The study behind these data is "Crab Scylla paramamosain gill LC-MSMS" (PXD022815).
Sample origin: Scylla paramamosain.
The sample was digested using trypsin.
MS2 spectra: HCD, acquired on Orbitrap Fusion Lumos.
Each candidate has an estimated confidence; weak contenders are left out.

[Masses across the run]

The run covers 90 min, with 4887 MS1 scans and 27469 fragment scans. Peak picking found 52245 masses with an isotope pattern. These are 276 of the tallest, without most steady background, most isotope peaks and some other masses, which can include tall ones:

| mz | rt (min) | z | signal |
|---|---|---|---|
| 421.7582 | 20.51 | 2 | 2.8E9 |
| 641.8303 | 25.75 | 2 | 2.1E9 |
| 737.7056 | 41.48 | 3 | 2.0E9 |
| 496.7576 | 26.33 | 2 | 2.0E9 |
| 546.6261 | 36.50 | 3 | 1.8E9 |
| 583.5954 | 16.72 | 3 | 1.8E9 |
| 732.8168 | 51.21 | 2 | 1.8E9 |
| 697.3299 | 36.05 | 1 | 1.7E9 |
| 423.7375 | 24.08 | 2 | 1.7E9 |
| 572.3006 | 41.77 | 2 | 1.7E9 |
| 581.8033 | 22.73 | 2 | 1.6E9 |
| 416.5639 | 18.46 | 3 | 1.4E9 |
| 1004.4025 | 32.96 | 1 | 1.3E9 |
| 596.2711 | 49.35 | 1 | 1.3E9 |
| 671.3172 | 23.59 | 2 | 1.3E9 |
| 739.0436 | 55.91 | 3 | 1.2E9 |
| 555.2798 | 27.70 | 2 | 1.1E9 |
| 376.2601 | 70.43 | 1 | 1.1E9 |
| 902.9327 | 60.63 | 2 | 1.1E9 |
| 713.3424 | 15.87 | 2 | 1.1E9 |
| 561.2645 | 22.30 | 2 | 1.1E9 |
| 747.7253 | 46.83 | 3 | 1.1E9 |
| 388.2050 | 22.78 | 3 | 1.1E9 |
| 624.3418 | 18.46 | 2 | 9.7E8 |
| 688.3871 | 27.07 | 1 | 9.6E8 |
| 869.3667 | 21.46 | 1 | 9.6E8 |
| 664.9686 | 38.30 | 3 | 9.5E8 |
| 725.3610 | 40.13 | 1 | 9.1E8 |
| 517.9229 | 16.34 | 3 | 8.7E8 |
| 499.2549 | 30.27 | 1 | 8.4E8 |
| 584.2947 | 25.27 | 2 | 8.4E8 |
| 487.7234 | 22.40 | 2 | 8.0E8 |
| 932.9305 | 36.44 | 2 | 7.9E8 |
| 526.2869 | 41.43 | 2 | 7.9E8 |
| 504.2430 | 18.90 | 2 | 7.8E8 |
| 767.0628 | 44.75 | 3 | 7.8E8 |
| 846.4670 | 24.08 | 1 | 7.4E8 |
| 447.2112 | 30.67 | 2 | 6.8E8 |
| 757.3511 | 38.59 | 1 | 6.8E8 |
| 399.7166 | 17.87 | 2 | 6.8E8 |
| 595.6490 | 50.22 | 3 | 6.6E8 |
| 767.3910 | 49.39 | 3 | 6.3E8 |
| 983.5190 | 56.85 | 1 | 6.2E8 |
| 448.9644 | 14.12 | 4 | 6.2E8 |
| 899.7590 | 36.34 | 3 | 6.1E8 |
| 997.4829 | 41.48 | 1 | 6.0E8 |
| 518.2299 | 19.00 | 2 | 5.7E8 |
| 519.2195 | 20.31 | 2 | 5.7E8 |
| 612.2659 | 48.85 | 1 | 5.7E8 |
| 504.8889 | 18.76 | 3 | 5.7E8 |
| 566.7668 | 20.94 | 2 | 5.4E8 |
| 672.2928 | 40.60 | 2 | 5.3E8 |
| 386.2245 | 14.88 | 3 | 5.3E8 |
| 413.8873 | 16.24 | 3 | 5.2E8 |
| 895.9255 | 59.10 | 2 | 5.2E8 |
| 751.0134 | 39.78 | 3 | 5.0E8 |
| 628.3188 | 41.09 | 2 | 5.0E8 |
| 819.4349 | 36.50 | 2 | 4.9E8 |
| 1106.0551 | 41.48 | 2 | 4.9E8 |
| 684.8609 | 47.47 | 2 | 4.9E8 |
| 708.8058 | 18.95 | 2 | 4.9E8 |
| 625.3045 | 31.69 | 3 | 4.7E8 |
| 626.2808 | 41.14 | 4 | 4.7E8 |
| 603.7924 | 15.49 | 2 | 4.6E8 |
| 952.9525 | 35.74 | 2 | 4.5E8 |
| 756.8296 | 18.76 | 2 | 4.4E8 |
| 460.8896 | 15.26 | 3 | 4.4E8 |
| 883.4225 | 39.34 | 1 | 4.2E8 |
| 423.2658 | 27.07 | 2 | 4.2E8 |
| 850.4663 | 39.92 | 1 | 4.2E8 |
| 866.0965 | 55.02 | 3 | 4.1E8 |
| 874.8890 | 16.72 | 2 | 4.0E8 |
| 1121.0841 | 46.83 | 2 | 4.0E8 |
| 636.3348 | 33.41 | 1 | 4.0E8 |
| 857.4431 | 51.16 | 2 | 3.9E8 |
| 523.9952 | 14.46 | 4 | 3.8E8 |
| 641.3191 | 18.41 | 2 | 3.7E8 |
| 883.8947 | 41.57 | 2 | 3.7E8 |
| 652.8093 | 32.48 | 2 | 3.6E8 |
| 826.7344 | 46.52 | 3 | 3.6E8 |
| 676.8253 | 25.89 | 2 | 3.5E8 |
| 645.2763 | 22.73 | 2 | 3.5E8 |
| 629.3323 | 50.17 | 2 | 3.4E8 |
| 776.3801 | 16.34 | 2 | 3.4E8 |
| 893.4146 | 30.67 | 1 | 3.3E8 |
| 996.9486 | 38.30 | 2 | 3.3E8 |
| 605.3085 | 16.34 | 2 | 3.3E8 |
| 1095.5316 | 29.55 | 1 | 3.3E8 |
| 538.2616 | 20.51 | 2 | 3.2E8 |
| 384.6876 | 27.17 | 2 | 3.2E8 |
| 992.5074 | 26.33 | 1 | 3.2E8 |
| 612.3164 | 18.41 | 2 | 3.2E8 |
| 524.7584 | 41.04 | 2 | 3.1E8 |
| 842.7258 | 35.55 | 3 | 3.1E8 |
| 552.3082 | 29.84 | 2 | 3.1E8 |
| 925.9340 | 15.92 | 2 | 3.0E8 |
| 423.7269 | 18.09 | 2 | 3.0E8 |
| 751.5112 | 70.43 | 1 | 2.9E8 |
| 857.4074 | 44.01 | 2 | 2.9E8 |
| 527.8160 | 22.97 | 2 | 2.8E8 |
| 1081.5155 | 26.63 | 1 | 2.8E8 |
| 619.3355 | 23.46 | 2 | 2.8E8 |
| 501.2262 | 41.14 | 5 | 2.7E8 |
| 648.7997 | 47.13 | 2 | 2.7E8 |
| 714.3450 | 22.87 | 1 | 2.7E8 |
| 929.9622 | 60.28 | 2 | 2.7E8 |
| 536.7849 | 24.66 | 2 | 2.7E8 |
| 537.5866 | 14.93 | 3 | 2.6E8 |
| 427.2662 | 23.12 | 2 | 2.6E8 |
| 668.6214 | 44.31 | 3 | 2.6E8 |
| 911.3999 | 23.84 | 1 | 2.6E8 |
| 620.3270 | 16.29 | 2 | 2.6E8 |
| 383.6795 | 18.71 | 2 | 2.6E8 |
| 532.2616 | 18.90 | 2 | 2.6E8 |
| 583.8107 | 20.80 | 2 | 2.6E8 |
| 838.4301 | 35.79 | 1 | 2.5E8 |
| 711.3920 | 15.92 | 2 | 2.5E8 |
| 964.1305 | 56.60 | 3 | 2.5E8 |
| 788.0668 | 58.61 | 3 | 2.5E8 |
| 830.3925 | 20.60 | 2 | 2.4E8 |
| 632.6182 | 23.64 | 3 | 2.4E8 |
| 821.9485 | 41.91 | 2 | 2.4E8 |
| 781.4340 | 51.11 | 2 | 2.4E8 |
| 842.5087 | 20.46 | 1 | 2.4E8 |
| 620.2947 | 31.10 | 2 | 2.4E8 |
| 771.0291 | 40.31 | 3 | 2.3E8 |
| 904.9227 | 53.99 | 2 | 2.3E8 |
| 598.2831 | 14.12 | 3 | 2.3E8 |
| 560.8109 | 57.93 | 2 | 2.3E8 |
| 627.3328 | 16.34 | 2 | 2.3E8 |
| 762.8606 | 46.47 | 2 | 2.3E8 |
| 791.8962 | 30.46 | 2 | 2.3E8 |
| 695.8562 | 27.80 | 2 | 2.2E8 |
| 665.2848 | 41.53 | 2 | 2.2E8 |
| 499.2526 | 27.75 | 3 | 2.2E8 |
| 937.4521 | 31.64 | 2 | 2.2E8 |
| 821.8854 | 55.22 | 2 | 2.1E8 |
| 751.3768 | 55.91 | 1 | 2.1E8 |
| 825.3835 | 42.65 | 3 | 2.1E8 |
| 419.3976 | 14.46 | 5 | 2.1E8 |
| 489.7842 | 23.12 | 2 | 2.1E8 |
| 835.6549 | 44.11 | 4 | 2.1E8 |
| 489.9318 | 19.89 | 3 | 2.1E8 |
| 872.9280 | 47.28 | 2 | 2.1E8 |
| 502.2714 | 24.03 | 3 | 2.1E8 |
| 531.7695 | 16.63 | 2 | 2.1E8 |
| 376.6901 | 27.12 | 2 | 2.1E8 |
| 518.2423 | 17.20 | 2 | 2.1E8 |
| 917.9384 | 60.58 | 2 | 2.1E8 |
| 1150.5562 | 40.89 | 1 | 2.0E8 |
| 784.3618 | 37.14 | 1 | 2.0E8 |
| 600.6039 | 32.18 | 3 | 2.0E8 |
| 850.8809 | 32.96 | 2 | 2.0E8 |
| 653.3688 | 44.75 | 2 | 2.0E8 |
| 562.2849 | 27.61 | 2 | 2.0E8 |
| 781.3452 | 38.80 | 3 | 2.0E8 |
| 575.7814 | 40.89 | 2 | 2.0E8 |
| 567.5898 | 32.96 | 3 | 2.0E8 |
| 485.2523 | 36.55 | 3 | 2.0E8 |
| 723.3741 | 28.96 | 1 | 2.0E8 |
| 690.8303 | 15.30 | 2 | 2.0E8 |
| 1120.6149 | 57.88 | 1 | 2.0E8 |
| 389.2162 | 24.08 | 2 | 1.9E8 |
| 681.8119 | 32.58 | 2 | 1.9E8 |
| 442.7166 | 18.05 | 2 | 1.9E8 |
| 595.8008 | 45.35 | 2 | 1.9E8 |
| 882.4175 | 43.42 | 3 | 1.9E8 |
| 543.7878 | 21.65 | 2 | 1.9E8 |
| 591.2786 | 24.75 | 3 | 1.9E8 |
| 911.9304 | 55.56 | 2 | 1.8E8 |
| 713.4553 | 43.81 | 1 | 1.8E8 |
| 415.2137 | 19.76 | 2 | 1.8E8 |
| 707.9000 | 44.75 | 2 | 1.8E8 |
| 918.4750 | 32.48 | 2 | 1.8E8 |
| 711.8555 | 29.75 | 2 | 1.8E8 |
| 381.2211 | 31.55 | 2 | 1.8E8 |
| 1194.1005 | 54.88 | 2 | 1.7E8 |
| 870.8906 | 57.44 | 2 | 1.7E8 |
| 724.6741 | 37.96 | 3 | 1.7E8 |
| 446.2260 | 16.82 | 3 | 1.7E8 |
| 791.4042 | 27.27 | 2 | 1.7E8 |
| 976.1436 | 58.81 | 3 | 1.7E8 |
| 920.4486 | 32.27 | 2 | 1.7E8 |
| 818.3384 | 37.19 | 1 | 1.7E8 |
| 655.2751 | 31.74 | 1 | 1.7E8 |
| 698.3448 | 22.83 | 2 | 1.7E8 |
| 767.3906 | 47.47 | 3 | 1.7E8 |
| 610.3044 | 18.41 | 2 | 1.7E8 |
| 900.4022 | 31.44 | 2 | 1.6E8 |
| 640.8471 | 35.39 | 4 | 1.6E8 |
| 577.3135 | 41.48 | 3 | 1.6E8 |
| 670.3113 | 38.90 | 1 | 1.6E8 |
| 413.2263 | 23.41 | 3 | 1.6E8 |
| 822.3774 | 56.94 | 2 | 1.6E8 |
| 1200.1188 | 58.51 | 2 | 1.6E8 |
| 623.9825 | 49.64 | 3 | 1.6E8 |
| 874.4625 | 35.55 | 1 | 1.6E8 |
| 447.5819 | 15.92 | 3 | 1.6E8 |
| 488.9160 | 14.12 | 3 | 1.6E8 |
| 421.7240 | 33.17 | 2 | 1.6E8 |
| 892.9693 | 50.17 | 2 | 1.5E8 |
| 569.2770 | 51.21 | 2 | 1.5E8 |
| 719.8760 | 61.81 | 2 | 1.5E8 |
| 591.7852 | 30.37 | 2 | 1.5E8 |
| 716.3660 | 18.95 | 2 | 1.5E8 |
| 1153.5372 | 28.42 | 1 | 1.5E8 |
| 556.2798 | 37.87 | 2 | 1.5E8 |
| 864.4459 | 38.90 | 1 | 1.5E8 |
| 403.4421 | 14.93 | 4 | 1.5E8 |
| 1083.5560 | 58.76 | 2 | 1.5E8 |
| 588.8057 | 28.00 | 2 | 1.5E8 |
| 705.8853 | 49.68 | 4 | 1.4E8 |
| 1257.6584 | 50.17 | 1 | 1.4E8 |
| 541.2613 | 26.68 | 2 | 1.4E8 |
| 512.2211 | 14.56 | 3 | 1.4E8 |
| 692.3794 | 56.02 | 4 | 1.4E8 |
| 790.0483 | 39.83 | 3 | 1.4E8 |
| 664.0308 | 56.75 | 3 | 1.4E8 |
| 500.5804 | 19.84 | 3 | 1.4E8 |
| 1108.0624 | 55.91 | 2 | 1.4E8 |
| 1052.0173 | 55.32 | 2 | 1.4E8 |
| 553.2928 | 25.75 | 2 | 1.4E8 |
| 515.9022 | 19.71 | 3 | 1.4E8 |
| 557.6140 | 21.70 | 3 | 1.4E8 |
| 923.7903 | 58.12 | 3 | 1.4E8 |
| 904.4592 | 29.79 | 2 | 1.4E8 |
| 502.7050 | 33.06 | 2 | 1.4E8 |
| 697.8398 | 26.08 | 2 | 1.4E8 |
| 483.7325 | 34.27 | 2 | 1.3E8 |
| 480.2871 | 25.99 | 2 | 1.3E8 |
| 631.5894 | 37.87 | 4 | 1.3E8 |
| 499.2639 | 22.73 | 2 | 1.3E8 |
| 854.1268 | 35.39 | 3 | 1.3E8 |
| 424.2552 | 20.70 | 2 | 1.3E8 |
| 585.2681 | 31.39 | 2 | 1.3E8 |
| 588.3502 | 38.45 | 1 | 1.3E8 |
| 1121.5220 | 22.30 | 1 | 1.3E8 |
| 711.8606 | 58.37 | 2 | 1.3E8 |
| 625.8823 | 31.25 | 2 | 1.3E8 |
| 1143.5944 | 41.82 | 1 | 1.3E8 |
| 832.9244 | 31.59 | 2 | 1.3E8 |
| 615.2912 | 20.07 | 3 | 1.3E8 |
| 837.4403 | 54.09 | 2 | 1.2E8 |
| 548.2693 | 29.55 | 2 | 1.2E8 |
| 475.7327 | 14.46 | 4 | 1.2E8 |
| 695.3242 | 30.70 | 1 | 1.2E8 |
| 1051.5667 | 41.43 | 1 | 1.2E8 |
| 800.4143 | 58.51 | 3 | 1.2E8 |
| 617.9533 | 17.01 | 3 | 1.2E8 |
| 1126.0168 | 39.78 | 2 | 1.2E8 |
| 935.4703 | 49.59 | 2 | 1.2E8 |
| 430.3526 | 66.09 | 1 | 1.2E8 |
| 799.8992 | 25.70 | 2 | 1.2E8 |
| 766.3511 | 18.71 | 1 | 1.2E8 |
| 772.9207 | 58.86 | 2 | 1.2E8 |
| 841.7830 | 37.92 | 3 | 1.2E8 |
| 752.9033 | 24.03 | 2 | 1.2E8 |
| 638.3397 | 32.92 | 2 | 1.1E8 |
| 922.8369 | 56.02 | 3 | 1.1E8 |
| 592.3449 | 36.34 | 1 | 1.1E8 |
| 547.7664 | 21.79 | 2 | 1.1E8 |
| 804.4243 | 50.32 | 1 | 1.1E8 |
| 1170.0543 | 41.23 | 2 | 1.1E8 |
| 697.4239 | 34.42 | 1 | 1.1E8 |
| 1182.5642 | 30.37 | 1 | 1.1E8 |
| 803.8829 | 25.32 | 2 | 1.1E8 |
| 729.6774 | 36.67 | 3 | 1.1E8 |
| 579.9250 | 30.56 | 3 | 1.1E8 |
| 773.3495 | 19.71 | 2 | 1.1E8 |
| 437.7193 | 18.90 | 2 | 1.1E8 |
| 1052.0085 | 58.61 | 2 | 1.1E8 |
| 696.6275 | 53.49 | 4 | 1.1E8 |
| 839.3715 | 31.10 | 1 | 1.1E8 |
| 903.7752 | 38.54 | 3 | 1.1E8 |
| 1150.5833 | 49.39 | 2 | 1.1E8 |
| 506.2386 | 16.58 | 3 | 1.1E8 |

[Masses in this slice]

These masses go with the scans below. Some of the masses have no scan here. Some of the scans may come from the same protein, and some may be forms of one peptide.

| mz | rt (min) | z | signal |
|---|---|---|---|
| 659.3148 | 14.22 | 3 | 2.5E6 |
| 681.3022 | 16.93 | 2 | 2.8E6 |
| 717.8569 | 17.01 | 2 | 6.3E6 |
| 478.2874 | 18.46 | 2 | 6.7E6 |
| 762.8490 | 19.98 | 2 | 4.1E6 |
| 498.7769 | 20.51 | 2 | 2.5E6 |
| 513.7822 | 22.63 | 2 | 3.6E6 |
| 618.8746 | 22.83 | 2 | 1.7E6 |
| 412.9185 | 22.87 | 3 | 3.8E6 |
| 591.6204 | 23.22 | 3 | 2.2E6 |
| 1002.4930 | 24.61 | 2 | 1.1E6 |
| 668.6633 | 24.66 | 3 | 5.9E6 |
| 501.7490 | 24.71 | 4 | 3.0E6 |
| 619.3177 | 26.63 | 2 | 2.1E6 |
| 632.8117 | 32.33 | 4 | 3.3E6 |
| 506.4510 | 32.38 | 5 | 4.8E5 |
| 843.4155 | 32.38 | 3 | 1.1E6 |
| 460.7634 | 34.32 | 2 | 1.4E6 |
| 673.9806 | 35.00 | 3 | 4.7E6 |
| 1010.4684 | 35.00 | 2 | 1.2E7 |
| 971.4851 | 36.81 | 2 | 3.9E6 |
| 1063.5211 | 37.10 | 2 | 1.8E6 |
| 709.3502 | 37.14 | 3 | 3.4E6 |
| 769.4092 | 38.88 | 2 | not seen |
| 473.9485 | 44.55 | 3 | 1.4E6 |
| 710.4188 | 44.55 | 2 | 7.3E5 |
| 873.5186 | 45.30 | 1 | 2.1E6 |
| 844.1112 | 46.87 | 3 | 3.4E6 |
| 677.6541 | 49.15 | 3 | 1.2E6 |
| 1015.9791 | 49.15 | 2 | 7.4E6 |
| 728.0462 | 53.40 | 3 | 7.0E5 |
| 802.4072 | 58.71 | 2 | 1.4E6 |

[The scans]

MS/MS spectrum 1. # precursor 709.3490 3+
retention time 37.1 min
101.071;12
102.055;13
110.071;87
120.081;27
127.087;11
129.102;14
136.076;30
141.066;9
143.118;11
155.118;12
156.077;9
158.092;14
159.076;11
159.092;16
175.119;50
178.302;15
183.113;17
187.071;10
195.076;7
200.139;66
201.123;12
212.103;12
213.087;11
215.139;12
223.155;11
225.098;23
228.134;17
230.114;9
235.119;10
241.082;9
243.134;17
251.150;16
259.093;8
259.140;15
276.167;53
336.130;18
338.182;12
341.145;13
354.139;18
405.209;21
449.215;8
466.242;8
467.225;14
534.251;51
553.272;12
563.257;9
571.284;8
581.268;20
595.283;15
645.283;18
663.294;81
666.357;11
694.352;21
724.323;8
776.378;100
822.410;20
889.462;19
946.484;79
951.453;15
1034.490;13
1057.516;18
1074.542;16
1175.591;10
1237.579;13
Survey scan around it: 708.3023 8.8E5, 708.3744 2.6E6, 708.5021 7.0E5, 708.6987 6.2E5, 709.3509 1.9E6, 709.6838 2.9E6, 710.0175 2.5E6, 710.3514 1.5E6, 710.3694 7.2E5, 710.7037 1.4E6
Annotation:
ion	m/z
y1 +R	175.119
y2 +T	276.167
y3 +E	405.209
y4 +E	534.251
y5 +E	663.294
y6 +L	776.378
y7 +L	889.462
y8 +G	946.484
y9 +Q	1074.542
y10 +T	1175.591
b2 +NL	228.134
b5 +ESH	581.268
b6 +L	694.352
b7 +Q	822.410
b8 +E	951.453
b11 +TQG	1237.579
y1-NH3	158.092
y2-NH3	259.140
y5-H2O	645.283
y9-NH3	1057.516
b5-H2O	563.257
b8-H2O(2+)	467.225
b9-H2O	1034.490
a2	200.139
a5	553.272
a6	666.357
int. TQ-H2O	212.103
int. LE-CO	215.139
int. HL-CO	223.155
int. SH	225.098
int. TQ	230.114
int. EE-H2O	241.082
int. LE	243.134
int. HL	251.150
int. EE	259.093
int. ESH-H2O	336.130
int. SHL	338.182
int. ESH	354.139
int. SHLQ	466.242
imm(Q)	101.071
imm(E)	102.055
imm(H)	110.071
What it could be:
1. NLESHLQETQGLLEEETR | 99%

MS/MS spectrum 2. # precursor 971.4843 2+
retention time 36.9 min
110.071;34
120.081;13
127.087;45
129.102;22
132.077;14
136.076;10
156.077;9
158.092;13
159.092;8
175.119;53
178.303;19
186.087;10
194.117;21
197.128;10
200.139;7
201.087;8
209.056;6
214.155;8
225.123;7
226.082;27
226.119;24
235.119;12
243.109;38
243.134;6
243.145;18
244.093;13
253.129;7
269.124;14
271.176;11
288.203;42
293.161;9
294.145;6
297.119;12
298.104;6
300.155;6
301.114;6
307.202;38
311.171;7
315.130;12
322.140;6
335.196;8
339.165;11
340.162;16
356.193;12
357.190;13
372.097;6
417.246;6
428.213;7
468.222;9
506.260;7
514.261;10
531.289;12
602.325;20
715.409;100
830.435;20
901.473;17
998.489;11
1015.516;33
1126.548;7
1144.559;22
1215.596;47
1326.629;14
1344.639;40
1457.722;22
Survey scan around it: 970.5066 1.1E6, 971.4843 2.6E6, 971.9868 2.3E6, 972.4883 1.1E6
Annotation:
ion	m/z
y1 +R	175.119
y2 +L	288.203
y3 +E	417.246
y4 +N	531.289
y5 +A	602.325
y6 +L	715.409
y7 +D	830.435
y8 +A	901.473
y9 +N	1015.516
y10 +E	1144.559
y11 +A	1215.596
y12 +E	1344.639
y13 +L	1457.722
b2 +AK(+43.01)	243.145
b3 +N	357.190
y1-NH3	158.092
y2-NH3	271.176
y4-NH3	514.261
y9-NH3	998.489
y10-H2O	1126.548
y12-H2O	1326.629
b2-NH3	226.119
b3-NH3	340.162
b4-NH3	468.222
int. NA	186.087
int. EA	201.087
int. LE-H2O	225.123
int. EN-H2O	226.082
int. NQ	243.109
int. LE	243.134
int. EN	244.093
int. AEN-H2O	297.119
int. ADL	300.155
int. NAD	301.114
int. AEN	315.130
int. NQL	356.193
int. LANE	428.213
What it could be:
1. AK(+43.01)NQLEAENADLANELR | 70%
2. (+43.01)-AKNQLEAENADLANELR | 20%

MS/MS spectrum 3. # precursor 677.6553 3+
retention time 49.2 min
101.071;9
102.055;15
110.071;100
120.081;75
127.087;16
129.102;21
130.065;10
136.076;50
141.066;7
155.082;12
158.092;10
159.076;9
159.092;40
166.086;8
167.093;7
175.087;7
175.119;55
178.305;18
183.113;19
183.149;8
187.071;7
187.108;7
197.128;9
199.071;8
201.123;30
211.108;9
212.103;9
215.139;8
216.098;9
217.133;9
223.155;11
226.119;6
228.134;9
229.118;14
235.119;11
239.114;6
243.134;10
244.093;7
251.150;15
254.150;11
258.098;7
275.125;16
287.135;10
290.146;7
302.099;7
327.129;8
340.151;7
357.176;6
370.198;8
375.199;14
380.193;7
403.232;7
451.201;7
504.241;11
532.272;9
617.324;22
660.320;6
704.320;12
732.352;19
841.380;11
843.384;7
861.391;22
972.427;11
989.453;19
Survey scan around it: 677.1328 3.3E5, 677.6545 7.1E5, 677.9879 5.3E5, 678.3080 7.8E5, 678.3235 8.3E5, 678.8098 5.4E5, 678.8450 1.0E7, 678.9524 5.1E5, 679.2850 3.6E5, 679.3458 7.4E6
Annotation:
ion	m/z
y1 +R	175.119
y3 +AE	375.199
y4 +E	504.241
y5 +L	617.324
y6 +D	732.352
y7 +E	861.391
y8 +Q	989.453
b2 +EV	229.118
y1-NH3	158.092
y2-NH3	287.135
y7-H2O	843.384
y8-NH3	972.427
b2-H2O	211.108
b3-H2O	340.151
a1	102.055
a2	201.123
int. LNE	357.176
imm(Q)	101.071
What it could be:
1. EVESQLNELQEDLEAER | 99%

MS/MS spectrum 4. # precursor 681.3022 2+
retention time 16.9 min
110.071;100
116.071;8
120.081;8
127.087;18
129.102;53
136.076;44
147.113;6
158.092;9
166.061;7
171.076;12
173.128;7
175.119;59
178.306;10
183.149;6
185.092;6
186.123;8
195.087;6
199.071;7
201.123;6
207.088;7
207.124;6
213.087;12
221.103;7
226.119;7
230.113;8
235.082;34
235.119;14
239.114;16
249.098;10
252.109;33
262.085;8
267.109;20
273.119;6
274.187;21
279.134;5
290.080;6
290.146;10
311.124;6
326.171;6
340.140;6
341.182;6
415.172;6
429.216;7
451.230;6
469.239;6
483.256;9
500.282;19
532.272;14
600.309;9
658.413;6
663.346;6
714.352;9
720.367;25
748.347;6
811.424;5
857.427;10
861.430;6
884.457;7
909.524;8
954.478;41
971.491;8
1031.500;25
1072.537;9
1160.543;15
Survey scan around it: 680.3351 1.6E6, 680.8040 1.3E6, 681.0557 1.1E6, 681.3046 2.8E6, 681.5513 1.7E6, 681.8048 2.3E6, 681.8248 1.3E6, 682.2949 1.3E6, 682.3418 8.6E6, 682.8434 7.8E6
Annotation:
ion	m/z
y1 +R	175.119
y2 +D	290.146
y4 +LE	532.272
y6 +TD	748.347
y7 +L	861.430
b2 +HE	267.109
y1-NH3	158.092
y2-NH3	273.119
y9-CH4SO	1031.500
y10-CH4SO	1160.543
b2-H2O	249.098
a2	239.114
imm(H)	110.071
What it could be:
1. HESM(+15.99)LTDLEDR | 99%

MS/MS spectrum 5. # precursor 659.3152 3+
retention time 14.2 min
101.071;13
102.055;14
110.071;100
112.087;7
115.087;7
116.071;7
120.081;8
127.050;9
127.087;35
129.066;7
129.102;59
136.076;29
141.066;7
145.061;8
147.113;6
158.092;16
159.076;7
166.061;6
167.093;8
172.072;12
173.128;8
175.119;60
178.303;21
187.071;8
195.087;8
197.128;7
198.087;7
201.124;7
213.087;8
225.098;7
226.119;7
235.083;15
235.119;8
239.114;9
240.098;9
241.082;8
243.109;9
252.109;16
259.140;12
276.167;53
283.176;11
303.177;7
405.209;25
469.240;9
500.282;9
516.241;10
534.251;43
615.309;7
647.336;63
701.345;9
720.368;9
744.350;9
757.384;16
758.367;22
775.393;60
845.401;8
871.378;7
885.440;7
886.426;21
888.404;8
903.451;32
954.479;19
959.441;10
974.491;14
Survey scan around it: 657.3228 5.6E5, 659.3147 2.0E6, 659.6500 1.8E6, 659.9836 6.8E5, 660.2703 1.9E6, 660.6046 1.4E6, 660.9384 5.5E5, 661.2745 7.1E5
Annotation:
ion	m/z
y1 +R	175.119
y2 +T	276.167
y3 +E	405.209
y4 +E	534.251
y5 +L	647.336
y6 +Q	775.393
y7 +Q	903.451
y8 +A	974.491
b5	615.309
b6 +E	744.350
b8 +SG	888.404
y1-NH3	158.092
y2-NH3	259.140
y4-H2O	516.241
y6-H2O	757.384
y6-NH3	758.367
y7-H2O	885.440
y7-NH3	886.426
b2-NH3	283.176
b4-NH3	469.240
b8-NH3	871.378
int. SG-H2O	127.050
int. SG	145.061
int. AD-CO	159.076
int. GN	172.072
int. AD	187.071
int. GNA	243.109
imm(Q)	101.071
imm(E)	102.055
imm(R-NH3)	112.087
What it could be:
1. KK(+43.01)ADEESGNAQQLEETR | 85%
2. something else | 15%

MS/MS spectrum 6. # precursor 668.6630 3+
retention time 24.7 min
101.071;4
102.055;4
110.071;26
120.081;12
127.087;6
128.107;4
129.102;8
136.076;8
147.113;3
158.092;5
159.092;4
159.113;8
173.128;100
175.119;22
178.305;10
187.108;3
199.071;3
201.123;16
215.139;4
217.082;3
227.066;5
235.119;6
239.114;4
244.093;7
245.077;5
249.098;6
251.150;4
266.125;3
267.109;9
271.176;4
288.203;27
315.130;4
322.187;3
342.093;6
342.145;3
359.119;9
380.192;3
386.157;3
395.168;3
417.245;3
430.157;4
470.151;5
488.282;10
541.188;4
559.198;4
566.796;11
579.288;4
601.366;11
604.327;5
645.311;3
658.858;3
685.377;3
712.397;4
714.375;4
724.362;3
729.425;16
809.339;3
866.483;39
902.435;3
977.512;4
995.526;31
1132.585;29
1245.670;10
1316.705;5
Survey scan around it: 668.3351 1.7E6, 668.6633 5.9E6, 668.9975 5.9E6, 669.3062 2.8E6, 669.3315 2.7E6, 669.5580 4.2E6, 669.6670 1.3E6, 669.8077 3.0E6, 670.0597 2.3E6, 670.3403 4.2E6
Annotation:
ion	m/z
y1 +R	175.119
y2 +L	288.203
y3 +E	417.245
y4 +A	488.282
y5 +I	601.366
y6 +Q	729.425
y7 +H	866.483
y8 +E	995.526
y9 +H	1132.585
y9(2+)	566.796
y10 +L	1245.670
y11 +A	1316.705
y11(2+)	658.858
y15(2+)	902.435
b2 +SL	201.123
y1-NH3	158.092
y2-NH3	271.176
y6-NH3	712.397
y8-H2O	977.512
y12-NH3(2+)	714.375
a2	173.128
int. ED-CO	217.082
int. ED-H2O	227.066
int. HE-CO	239.114
int. DQ	244.093
int. ED	245.077
int. HE-H2O	249.098
int. LH	251.150
int. HQ	266.125
int. HE	267.109
int. DQA	315.130
int. ALH	322.187
int. DDQ	359.119
int. LHE	380.192
int. EHQ	395.168
int. DDQA	430.157
imm(Q)	101.071
imm(E)	102.055
imm(H)	110.071
What it could be:
1. SLEDDQALHEHQIAELR | 99%

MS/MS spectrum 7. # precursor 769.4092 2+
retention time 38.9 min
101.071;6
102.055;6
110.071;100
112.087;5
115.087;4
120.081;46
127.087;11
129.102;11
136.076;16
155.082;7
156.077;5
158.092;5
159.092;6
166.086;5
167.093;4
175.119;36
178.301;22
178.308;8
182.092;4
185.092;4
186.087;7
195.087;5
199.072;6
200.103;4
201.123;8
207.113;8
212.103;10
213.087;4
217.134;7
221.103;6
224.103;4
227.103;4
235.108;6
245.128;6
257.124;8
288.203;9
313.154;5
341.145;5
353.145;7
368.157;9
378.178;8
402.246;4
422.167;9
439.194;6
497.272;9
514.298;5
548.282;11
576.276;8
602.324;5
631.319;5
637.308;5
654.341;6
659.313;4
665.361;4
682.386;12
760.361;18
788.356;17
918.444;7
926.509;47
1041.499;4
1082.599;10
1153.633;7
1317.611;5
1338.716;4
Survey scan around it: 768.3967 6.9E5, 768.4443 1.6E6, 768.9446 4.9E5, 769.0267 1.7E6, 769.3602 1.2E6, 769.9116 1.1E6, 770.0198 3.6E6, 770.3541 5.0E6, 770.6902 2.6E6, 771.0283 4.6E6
Annotation:
ion	m/z
y1 +R	175.119
y2 +I	288.203
y4 +PE	514.298
y6 +PA	682.386
y8 +PF	926.509
y10 +GV	1082.599
y11 +A	1153.633
y13 +GQ	1338.716
b2 +QA	200.103
b3 +G	257.124
y1-NH3	158.092
y4-NH3	497.272
y6-NH3	665.361
b2-H2O	182.092
b4-NH3	368.157
b5-NH3	439.194
a1	101.071
imm(E)	102.055
imm(R-NH3)	112.087
imm(F)	120.081
What it could be:
1. QAGQAGVPFPAPEIR | 99%

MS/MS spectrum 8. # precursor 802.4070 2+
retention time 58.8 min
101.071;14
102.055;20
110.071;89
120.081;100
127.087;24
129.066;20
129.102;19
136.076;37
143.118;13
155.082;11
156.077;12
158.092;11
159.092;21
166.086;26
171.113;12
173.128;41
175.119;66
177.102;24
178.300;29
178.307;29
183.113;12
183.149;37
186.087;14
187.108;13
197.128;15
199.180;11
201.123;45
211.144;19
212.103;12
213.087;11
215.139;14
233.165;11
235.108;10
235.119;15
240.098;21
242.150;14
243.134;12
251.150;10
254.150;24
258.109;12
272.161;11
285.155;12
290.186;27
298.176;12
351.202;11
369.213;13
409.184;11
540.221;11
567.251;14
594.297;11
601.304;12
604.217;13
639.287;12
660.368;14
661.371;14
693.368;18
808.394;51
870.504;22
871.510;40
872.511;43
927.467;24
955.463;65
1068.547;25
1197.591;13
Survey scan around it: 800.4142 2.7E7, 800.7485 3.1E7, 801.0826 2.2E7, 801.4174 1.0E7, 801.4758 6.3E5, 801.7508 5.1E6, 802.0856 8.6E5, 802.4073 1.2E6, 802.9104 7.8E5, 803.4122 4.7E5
Annotation:
ion	m/z
y1 +F	166.086
b2 +LQ	242.150
b6	594.297
b7 +V	693.368
b8 +D	808.394
b9 +F	955.463
b10 +I	1068.547
b11 +E	1197.591
a9	927.467
int. HGVD	409.184
imm(Q)	101.071
imm(E)	102.055
imm(H)	110.071
imm(F)	120.081
What it could be:
1. LQGTHGVDFIEQLF | 99%

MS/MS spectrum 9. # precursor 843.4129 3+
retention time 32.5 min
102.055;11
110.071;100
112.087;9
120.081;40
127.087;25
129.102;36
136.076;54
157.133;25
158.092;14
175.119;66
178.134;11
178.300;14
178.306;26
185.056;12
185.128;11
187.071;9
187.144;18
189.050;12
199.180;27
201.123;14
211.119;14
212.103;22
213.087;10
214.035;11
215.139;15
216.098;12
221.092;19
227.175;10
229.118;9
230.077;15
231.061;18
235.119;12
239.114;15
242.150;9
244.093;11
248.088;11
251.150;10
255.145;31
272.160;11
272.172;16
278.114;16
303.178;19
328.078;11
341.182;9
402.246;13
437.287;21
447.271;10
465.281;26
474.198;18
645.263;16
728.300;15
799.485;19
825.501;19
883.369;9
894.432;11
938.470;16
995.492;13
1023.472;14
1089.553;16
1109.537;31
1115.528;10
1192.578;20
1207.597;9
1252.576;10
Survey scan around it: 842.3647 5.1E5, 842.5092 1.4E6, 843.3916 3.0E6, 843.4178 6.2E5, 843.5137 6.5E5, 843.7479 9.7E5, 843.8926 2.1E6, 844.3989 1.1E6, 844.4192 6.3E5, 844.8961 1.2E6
Annotation:
ion	m/z
y1 +R	175.119
y7	894.432
y8 +E	1023.472
y10 +AL	1207.597
b2 +AL	185.128
y1-NH3	158.092
b6-H2O(2+)	341.182
a2	157.133
imm(E)	102.055
imm(H)	110.071
imm(R-NH3)	112.087
imm(F)	120.081
What it could be:
1. ALEQEKDHLQEALEEEEGFKR | 90%

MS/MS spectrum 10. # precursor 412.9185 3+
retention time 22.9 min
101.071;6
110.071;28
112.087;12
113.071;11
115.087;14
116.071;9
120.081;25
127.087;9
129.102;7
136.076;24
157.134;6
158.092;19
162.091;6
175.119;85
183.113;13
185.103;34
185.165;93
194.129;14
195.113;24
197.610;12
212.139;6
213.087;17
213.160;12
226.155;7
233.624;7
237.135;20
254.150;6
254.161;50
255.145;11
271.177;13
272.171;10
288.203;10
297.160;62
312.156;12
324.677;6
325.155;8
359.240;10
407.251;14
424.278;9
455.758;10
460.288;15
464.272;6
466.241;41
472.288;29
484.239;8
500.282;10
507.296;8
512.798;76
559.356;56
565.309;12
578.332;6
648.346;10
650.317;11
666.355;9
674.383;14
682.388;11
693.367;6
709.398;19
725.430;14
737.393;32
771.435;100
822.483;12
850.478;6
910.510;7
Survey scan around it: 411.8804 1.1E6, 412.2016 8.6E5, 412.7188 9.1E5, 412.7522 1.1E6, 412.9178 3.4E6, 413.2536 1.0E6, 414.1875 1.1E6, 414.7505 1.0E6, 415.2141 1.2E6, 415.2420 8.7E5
Annotation:
ion	m/z
y1 +R	175.119
y2 +I	288.203
y3 +A	359.240
y4 +T	460.288
y5 +V	559.356
y6 +D	674.383
y7 +P	771.435
y8(2+) +R	464.272
y9(2+) +P	512.798
b2 +LV	213.160
y1-NH3	158.092
y2-NH3	271.177
y8-NH3	910.510
y8-NH3(2+)	455.758
a2	185.165
int. PD	213.087
int. PR	254.161
int. PDV	312.156
int. PRPD	466.241
int. PDVTA	484.239
int. PRPDV	565.309
int. PRPDVT	666.355
imm(R-NH3)	112.087
What it could be:
1. LVPRPDVTAIR | 99%

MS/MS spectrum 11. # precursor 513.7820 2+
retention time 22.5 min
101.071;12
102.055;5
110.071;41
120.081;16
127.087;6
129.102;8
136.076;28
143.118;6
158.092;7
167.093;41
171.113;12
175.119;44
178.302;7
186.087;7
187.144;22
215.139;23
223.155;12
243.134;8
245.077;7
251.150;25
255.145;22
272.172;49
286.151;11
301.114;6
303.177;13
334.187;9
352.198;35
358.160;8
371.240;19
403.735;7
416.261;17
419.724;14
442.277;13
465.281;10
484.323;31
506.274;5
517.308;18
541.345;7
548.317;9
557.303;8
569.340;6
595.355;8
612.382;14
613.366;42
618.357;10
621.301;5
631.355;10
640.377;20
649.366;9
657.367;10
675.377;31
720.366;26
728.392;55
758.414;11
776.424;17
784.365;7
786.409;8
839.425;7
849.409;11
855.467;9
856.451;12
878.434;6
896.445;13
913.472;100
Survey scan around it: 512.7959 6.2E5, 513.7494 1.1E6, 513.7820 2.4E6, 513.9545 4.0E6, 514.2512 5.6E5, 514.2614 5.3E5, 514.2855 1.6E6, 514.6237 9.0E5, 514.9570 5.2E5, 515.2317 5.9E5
Annotation:
ion	m/z
y1 +R	175.119
y2 +P	272.172
y3 +V	371.240
y4 +L	484.323
y5 +E	613.366
y6 +D	728.392
y7 +Q	856.451
y8 +G	913.472
b2 +IG	171.113
y1-NH3	158.092
y2-NH3	255.145
y5-H2O	595.355
y7-NH3	839.425
y7-H2O(2+)	419.724
y8-NH3	896.445
a2	143.118
int. GQ	186.087
int. EL-CO	215.139
int. EL	243.134
int. DE	245.077
int. GQD	301.114
int. DEL	358.160
imm(Q)	101.071
imm(E)	102.055
What it could be:
1. IGQDELVPR | 99%

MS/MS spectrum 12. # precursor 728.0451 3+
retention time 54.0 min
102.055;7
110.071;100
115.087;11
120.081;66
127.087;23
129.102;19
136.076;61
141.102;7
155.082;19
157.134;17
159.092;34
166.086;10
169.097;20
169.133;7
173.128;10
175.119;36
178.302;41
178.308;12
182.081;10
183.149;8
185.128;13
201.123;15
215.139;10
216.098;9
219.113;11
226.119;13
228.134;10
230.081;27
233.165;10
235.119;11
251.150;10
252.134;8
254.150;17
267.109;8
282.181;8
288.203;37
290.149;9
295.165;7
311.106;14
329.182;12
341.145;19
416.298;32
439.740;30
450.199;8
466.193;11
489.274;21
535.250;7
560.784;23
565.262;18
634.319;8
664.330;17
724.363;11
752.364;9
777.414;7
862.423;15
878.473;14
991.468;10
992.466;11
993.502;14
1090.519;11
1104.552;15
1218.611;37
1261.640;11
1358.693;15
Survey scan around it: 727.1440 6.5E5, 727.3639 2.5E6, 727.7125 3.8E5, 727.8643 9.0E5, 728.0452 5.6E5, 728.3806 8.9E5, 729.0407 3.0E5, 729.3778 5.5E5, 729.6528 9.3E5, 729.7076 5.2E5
Annotation:
ion	m/z
y3 +LRK	416.298
y7	878.473
y7(2+)	439.740
y8 +D	993.502
y10 +PQ	1218.611
b2 +YM(+15.99)	311.106
b6	752.364
y1-H2O	129.102
int. LTN	329.182
int. PQD	341.145
imm(E)	102.055
imm(F)	120.081
imm(Y)	136.076
What it could be:
1. YM(+15.99)LTNIIVPQDFEADLRK | 90%

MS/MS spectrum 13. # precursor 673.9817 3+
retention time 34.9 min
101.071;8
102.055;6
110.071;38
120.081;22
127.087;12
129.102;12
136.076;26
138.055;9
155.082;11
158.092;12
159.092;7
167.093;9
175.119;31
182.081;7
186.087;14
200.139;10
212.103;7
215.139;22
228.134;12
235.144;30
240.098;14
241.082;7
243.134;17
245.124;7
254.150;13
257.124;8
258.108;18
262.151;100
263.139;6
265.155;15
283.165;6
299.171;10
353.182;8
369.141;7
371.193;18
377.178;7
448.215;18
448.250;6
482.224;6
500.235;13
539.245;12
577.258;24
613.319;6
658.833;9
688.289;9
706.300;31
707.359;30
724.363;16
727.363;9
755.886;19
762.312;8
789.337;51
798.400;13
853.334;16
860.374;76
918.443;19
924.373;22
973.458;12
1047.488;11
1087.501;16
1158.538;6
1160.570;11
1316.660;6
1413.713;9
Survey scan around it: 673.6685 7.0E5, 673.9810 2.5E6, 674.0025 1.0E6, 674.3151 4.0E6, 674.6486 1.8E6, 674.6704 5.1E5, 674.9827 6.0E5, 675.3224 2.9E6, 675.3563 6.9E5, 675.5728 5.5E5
Annotation:
ion	m/z
y1 +R	175.119
y2 +S	262.151
y3 +D	377.178
y4 +A	448.215
y5 +E	577.258
y6 +E	706.300
y7 +M(+15.99)	853.334
y8 +A	924.373
b2 +LE	243.134
b3 +Q	371.193
b4 +E	500.235
b5 +L	613.319
b6 +N	727.363
b7 +A	798.400
y1-NH3	158.092
y2-NH3	245.124
y6-H2O	688.289
y7-CH4SO	789.337
y8-CH4SO	860.374
y9-CH4SO	973.458
y10-CH4SO	1087.501
y11-CH4SO	1158.538
b3-H2O	353.182
b4-H2O	482.224
a2	215.139
int. NAA	257.124
int. LNA	299.171
imm(Q)	101.071
imm(E)	102.055
What it could be:
1. LEQELNAANIAM(+15.99)EEADSR | 99%

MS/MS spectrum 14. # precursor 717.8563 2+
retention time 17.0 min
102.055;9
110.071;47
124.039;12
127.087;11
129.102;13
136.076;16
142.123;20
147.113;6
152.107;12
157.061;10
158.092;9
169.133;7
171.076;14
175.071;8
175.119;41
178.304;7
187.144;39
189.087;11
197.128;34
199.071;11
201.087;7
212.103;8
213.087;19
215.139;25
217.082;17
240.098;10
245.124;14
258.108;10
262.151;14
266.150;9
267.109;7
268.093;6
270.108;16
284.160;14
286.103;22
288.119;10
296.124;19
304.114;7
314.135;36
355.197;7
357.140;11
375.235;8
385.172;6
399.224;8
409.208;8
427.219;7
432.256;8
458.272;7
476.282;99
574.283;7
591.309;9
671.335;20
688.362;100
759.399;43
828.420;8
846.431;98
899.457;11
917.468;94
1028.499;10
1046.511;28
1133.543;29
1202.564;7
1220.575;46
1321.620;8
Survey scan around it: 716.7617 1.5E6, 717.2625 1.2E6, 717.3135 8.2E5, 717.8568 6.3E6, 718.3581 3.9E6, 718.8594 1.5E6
Annotation:
ion	m/z
y1 +R	175.119
y2 +S	262.151
y3 +I	375.235
y4 +T	476.282
y5 +D	591.309
y6 +P	688.362
y7 +A	759.399
y8 +S	846.431
y9 +A	917.468
y10 +E	1046.511
y11 +S	1133.543
y12 +S	1220.575
y13 +T	1321.620
b2 +LT	215.139
y1-NH3	158.092
y2-NH3	245.124
y4-H2O	458.272
y5-NH3	574.283
y6-NH3	671.335
y8-H2O	828.420
y9-H2O	899.457
y10-H2O	1028.499
y12-H2O	1202.564
b2-H2O	197.128
b3-H2O	284.160
a2	187.144
int. SS-H2O	157.061
int. TS-H2O	171.076
int. SS	175.071
int. TS	189.087
int. SE-H2O	199.071
int. EA	201.087
int. PD	213.087
int. SE	217.082
int. SEA-H2O	270.108
int. SSE-H2O	286.103
int. SEA	288.119
int. PDT-H2O	296.124
int. SSE	304.114
int. PDT	314.135
int. APDT	385.172
int. PDTI	427.219
imm(E)	102.055
What it could be:
1. LTSSEASAPDTISR | 99%

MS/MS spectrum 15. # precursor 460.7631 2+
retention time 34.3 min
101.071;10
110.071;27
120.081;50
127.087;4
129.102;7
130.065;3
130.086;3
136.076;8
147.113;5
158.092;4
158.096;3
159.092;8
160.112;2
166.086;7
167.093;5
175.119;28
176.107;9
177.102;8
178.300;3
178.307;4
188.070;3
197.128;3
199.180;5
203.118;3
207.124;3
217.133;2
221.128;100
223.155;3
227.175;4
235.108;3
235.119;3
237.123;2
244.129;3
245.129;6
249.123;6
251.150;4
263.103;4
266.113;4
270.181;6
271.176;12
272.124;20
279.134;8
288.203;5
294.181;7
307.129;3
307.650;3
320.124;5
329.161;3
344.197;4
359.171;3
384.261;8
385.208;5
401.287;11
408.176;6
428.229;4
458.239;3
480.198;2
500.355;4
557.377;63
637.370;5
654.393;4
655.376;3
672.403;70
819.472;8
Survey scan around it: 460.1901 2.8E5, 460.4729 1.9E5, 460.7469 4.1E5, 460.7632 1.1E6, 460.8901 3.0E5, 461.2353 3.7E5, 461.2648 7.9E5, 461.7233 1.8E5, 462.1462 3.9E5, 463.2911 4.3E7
Annotation:
ion	m/z
y1 +R	175.119
y2 +L	288.203
y3 +L	401.287
y4 +V	500.355
y5 +G	557.377
y6 +D	672.403
y7 +F	819.472
b2 +TF	249.123
y1-NH3	158.092
y2-NH3	271.176
y3-NH3	384.261
y6-H2O	654.393
y6-NH3	655.376
a2	221.128
int. LL-CO	199.180
int. LL	227.175
int. FD-CO	235.108
int. FD	263.103
int. GVL	270.181
int. DGV	272.124
int. FDG	320.124
int. DGVL	385.208
imm(F)	120.081
What it could be:
1. TFDGVLLR | 99%

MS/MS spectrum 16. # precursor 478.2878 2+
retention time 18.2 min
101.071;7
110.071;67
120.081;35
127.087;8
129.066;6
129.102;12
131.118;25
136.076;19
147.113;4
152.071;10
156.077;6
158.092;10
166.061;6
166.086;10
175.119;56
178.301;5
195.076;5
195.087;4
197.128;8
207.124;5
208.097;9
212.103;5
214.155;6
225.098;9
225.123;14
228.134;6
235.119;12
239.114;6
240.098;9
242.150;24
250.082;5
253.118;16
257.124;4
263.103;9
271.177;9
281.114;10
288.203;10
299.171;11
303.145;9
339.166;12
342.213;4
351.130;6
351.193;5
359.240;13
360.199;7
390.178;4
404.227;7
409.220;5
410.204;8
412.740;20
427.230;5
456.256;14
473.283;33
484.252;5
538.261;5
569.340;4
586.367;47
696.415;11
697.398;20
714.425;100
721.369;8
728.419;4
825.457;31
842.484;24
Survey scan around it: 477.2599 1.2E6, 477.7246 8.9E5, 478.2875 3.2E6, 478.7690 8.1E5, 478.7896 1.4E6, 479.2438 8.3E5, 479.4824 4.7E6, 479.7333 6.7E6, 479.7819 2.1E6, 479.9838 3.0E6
Annotation:
ion	m/z
y1 +R	175.119
y2 +I	288.203
y3 +A	359.240
y4 +N	473.283
y5 +L	586.367
y6 +Q	714.425
y7 +Q	842.484
b2 +IQ	242.150
y1-NH3	158.092
y2-NH3	271.177
y4-NH3	456.256
y5-NH3	569.340
y6-NH3	697.398
y7-NH3	825.457
b2-NH3	225.123
a2	214.155
a3	342.213
int. LN	228.134
int. QQ	257.124
int. LNA	299.171
int. QLNA	427.230
int. QQLN	484.252
imm(Q)	101.071
What it could be:
1. IQQLNAIR | 99%

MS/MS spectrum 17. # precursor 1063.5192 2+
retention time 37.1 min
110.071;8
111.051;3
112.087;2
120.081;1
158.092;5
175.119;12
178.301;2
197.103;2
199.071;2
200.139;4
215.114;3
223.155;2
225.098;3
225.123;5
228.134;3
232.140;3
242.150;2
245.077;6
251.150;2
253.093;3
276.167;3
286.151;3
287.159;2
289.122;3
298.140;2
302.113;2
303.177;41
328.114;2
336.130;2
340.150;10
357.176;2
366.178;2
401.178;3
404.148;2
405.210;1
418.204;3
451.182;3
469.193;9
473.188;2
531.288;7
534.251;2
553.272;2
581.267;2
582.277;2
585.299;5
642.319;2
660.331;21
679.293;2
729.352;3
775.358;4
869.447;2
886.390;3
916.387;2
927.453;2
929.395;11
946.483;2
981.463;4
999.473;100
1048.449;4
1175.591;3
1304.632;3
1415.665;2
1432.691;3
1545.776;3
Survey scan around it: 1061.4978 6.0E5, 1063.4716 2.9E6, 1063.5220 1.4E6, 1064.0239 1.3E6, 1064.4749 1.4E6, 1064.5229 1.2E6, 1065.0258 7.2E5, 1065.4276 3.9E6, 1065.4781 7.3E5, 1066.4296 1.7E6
Same neutral mass as scan 1, at another charge and at about the same time. Shared peaks include scan 1's b2, b5, y1, y2, y3, y4, y8 and y10.
Annotation:
ion	m/z
y1 +R	175.119
y2 +T	276.167
y3 +E	405.210
y4 +E	534.251
y8	946.483
y10 +TQ	1175.591
y11 +E	1304.632
y12 +Q	1432.691
y13 +L	1545.776
b2 +NL	228.134
b3 +E	357.176
b5 +SH	581.267
y1-NH3	158.092
y12-NH3	1415.665
b3-NH3	340.150
a2	200.139
a5	553.272
imm(H)	110.071
imm(R-NH3)	112.087
What it could be:
1. NLESHLQETQGLLEEETR | 99%

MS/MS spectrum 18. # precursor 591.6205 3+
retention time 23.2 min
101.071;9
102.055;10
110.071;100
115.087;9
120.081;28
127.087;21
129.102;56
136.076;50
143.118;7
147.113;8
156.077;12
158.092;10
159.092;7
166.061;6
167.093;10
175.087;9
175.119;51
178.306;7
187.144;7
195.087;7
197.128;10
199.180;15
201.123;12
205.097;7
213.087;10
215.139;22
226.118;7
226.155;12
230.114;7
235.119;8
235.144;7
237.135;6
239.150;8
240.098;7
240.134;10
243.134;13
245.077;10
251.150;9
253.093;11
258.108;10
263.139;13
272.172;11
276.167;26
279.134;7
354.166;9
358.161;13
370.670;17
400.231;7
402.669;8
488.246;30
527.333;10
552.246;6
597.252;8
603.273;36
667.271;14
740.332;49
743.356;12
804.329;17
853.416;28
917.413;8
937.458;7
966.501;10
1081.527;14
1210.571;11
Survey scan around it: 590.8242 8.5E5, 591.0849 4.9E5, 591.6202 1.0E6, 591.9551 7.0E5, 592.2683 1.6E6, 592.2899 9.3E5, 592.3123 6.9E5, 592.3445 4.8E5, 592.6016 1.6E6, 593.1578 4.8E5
Annotation:
ion	m/z
y1 +R	175.119
y2 +T	276.167
y4 +M(+15.99)E	552.246
y5 +D	667.271
y6 +H	804.329
y6(2+)	402.669
y7 +L	917.413
b6	743.356
y1-NH3	158.092
y4-CH4SO	488.246
y5-CH4SO	603.273
y6-CH4SO	740.332
y6-CH4SO(2+)	370.670
y7-CH4SO	853.416
y8-CH4SO	966.501
y9-CH4SO	1081.527
y10-CH4SO	1210.571
b2-H2O	239.150
b2-NH3	240.134
b2-H2O(2+)	120.081
int. LED	358.161
imm(Q)	101.071
imm(E)	102.055
imm(H)	110.071
What it could be:
1. KQELEDILHDM(+15.99)ETR | 99%

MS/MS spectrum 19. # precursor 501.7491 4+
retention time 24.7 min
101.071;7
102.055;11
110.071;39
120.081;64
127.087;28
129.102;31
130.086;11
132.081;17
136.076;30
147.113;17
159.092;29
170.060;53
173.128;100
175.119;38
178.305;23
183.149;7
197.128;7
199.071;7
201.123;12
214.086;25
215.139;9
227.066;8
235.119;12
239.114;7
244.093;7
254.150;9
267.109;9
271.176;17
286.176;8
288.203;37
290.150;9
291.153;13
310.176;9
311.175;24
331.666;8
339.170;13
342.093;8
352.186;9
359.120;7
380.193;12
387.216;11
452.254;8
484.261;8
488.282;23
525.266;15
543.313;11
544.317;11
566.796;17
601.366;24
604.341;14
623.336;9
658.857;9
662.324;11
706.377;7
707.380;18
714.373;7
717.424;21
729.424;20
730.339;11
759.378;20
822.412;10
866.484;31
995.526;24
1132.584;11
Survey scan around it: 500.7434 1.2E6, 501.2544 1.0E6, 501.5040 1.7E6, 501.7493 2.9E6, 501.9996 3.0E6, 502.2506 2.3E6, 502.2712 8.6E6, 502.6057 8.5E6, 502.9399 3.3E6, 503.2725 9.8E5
Same neutral mass as scan 6, at another charge and at about the same time. The peaks in common include that scan's y4, y5, y6, y7, y8, y9, y9(2+) and y11(2+).
Annotation:
ion	m/z
y1 +R	175.119
y2 +L	288.203
y4 +AE	488.282
y5 +I	601.366
y6 +Q	729.424
y7 +H	866.484
y8 +E	995.526
y9 +H	1132.584
y9(2+)	566.796
y10(2+) +L	623.336
y11(2+) +A	658.857
b2 +SL	201.123
y2-NH3	271.176
y12-NH3(2+)	714.373
a2	173.128
int. DDQ	359.120
int. LHE	380.193
imm(Q)	101.071
imm(E)	102.055
imm(H)	110.071
What it could be:
1. SLEDDQALHEHQIAELR | 99%

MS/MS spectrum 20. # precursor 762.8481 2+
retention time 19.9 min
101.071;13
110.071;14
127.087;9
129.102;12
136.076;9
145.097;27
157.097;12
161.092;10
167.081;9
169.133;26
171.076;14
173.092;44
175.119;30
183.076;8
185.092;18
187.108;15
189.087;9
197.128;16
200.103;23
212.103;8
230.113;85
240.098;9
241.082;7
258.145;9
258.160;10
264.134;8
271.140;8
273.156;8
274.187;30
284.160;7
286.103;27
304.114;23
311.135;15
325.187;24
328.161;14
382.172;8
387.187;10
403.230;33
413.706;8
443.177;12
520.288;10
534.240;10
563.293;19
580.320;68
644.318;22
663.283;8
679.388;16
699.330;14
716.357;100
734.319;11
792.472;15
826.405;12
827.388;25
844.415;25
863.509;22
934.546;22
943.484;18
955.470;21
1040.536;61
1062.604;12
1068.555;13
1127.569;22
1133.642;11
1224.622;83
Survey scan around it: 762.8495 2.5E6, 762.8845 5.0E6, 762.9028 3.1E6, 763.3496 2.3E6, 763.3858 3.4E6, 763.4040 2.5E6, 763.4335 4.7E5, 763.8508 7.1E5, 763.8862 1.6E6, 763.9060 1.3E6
Annotation:
ion	m/z
y4	534.240
y5 +E	663.283
y6 +A	734.319
b2 +TS	189.087
b3 +D	304.114
y1-H2O	129.102
y2-H2O	258.145
y3-H2O	387.187
b2-H2O	171.076
b3-H2O	286.103
a2	161.092
What it could be:
1. TSDVSSTLAEEEEK | 90%

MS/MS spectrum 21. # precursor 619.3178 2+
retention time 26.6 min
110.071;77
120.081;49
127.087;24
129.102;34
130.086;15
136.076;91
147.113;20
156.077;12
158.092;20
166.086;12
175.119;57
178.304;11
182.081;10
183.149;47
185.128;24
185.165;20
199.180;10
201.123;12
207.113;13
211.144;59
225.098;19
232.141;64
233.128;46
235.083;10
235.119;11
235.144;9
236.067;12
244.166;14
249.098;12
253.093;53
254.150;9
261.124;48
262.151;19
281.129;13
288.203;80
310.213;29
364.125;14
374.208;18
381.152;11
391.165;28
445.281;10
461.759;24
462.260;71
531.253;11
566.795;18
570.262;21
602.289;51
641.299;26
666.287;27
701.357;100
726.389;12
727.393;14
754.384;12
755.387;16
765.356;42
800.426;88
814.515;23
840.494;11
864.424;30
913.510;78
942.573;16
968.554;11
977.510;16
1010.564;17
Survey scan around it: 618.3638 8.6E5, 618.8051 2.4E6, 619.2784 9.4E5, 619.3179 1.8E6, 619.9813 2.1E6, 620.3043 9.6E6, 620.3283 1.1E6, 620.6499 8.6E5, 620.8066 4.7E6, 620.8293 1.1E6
Annotation:
ion	m/z
y1 +R	175.119
y2 +G	232.141
y6	666.287
y7 +V	765.356
y8 +V	864.424
y9 +L	977.510
b2 +YP	261.124
b3 +L	374.208
y1-NH3	158.092
y5-CH4SO	531.253
y6-CH4SO	602.289
y7-CH4SO	701.357
y8-CH4SO	800.426
y9-CH4SO	913.510
y10-CH4SO	1010.564
a2	233.128
int. PLV	310.213
imm(Y)	136.076
What it could be:
1. YPLVVAM(+15.99)TDGR | 99%

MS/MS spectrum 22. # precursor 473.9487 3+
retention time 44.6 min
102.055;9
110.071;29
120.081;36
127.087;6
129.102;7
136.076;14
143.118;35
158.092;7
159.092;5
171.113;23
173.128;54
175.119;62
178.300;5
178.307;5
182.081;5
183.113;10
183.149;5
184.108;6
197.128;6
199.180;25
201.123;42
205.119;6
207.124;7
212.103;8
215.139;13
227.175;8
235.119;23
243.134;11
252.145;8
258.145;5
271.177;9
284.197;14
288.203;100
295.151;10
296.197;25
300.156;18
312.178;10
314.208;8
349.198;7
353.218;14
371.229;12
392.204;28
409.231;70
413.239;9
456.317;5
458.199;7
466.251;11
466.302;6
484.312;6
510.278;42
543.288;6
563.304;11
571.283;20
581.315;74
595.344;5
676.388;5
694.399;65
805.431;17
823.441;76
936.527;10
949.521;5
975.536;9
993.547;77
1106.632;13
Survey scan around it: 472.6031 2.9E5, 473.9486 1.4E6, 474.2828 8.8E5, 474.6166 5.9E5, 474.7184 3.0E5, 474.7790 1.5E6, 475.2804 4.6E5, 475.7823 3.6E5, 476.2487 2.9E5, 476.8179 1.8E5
Annotation:
ion	m/z
y1 +R	175.119
y2 +H	312.178
y3 +P	409.231
y3(2+)	205.119
y4 +T	510.278
y5 +A	581.315
y6 +L	694.399
y7 +E	823.441
y8 +I	936.527
y9 +G	993.547
y10 +I	1106.632
b2 +IS	201.123
b3 +L	314.208
b5 +IG	484.312
y1-NH3	158.092
y2-NH3	295.151
y3-NH3	392.204
y5-H2O	563.304
y6-H2O	676.388
y7-H2O	805.431
y9-H2O	975.536
b2-H2O	183.113
b3-H2O	296.197
b5-H2O	466.302
a2	173.128
a5	456.317
int. IG-CO	143.118
int. IG	171.113
int. LI-CO	199.180
int. PH-CO	207.124
int. IE-CO	215.139
int. LI	227.175
int. PH	235.119
int. IE	243.134
int. LIG	284.197
int. GIE	300.156
int. SLIG	371.229
int. IGIE	413.239
imm(E)	102.055
imm(H)	110.071
What it could be:
1. ISLIGIELATPHR | 99%

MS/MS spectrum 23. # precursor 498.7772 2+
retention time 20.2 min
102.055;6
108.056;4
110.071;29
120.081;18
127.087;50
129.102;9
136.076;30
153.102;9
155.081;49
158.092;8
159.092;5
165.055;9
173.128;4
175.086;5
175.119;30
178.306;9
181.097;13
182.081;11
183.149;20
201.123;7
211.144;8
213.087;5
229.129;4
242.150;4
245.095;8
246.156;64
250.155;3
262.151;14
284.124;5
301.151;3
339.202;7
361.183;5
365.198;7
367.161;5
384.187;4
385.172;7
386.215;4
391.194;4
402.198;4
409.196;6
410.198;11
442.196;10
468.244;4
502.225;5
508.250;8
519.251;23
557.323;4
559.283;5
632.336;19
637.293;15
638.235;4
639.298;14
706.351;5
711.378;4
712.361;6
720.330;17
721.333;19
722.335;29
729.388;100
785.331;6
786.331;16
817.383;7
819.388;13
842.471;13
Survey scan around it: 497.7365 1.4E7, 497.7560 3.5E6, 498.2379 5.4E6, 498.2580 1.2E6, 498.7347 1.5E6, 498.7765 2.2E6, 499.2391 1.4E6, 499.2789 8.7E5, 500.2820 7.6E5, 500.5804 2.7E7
Annotation:
ion	m/z
y1 +R	175.119
y2 +S	262.151
y3 +E	391.194
y4 +Q	519.251
y5 +I	632.336
y6 +P	729.388
y6(2+)	365.198
y7 +L	842.471
b2 +GP	155.081
y1-NH3	158.092
y4-NH3	502.225
y6-H2O	711.378
y6-NH3	712.361
b3-H2O	250.155
a2	127.087
int. PIQ	339.202
int. PIQE	468.244
imm(E)	102.055
What it could be:
1. GPLPIQESR | 99%

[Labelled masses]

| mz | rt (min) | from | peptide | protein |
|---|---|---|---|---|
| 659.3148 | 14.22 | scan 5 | KK(+43.01)ADEESGNAQQLEETR | Myosin motor domain-containing protein (A0AAW0SHC1) |
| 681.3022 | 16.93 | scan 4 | HESM(+15.99)LTDLEDR | Myosin motor domain-containing protein (A0AAW0SHC1) |
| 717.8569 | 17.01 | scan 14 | LTSSEASAPDTISR | Vitellogenin (A0AAW0UV35) |
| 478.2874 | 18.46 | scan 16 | IQQLNAIR | Myosin motor domain-containing protein (A0AAW0SHC1) |
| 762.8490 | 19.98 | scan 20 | TSDVSSTLAEEEEK | Myosin motor domain-containing protein (A0AAW0SHC1) |
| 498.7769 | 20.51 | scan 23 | GPLPIQESR | Vitellogenin (A0AAW0UV35) |
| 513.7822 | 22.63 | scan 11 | IGQDELVPR | Vitellogenin (A0AAW0UV35) |
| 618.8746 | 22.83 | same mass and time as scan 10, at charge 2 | LVPRPDVTAIR | Vitellogenin (A0AAW0UV35) |
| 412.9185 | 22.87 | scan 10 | LVPRPDVTAIR | Vitellogenin (A0AAW0UV35) |
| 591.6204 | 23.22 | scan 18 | KQELEDILHDM(+15.99)ETR | Myosin motor domain-containing protein (A0AAW0SHC1) |
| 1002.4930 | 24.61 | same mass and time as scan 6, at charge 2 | SLEDDQALHEHQIAELR | Myosin motor domain-containing protein (A0AAW0SHC1) |
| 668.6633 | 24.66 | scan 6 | SLEDDQALHEHQIAELR | Myosin motor domain-containing protein (A0AAW0SHC1) |
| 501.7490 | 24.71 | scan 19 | SLEDDQALHEHQIAELR | Myosin motor domain-containing protein (A0AAW0SHC1) |
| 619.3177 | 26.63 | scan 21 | YPLVVAM(+15.99)TDGR | Vitellogenin (A0AAW0UV35) |
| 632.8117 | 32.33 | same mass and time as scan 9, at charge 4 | ALEQEKDHLQEALEEEEGFKR | Myosin motor domain-containing protein (A0AAW0SHC1) |
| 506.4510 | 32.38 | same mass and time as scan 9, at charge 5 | ALEQEKDHLQEALEEEEGFKR | Myosin motor domain-containing protein (A0AAW0SHC1) |
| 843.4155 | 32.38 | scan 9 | ALEQEKDHLQEALEEEEGFKR | Myosin motor domain-containing protein (A0AAW0SHC1) |
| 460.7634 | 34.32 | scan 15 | TFDGVLLR | Vitellogenin (A0AAW0UV35) |
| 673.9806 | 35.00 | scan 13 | LEQELNAANIAM(+15.99)EEADSR | Myosin motor domain-containing protein (A0AAW0SHC1) |
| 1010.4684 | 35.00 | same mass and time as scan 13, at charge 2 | LEQELNAANIAM(+15.99)EEADSR | Myosin motor domain-containing protein (A0AAW0SHC1) |
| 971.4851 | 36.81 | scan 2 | AK(+43.01)NQLEAENADLANELR (site uncertain) | Myosin motor domain-containing protein (A0AAW0SHC1) |
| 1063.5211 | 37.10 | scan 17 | NLESHLQETQGLLEEETR | Myosin motor domain-containing protein (A0AAW0SHC1) |
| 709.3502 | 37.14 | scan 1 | NLESHLQETQGLLEEETR | Myosin motor domain-containing protein (A0AAW0SHC1) |
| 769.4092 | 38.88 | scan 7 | QAGQAGVPFPAPEIR | Vitellogenin (A0AAW0UV35) |
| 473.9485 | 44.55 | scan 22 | ISLIGIELATPHR | Vitellogenin (A0AAW0UV35) |
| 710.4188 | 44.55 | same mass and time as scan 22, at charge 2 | ISLIGIELATPHR | Vitellogenin (A0AAW0UV35) |
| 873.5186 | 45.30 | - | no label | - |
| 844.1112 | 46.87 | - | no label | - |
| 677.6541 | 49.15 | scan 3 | EVESQLNELQEDLEAER | Myosin motor domain-containing protein (A0AAW0SHC1) |
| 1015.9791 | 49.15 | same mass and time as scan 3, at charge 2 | EVESQLNELQEDLEAER | Myosin motor domain-containing protein (A0AAW0SHC1) |
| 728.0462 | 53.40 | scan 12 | YM(+15.99)LTNIIVPQDFEADLRK | Vitellogenin (A0AAW0UV35) |
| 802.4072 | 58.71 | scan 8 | LQGTHGVDFIEQLF | Vitellogenin (A0AAW0UV35) |

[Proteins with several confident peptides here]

- Scans 1, 2, 3, 4, 5, 6, 9, 13, 16, 17, 18, 19 and 20: 11 peptides of Myosin motor domain-containing protein (O3P69_018921, A0AAW0SHC1). These scans cover residues 470-477, 577-590, 668-681, 692-702, 775-791, 842-858, 885-901, 945-962, 972-989, 1000-1020 and 1038-1054 of its 1675 residues.
- Scans 7, 8, 10, 11, 12, 14, 15, 21, 22 and 23: 10 peptides of Vitellogenin (O3P69_000864, A0AAW0UV35). These scans cover residues 108-118, 209-217, 260-282, 401-411, 601-618, 1184-1197, 1945-1957, 2001-2015 and 2301-2308 of its 2524 residues.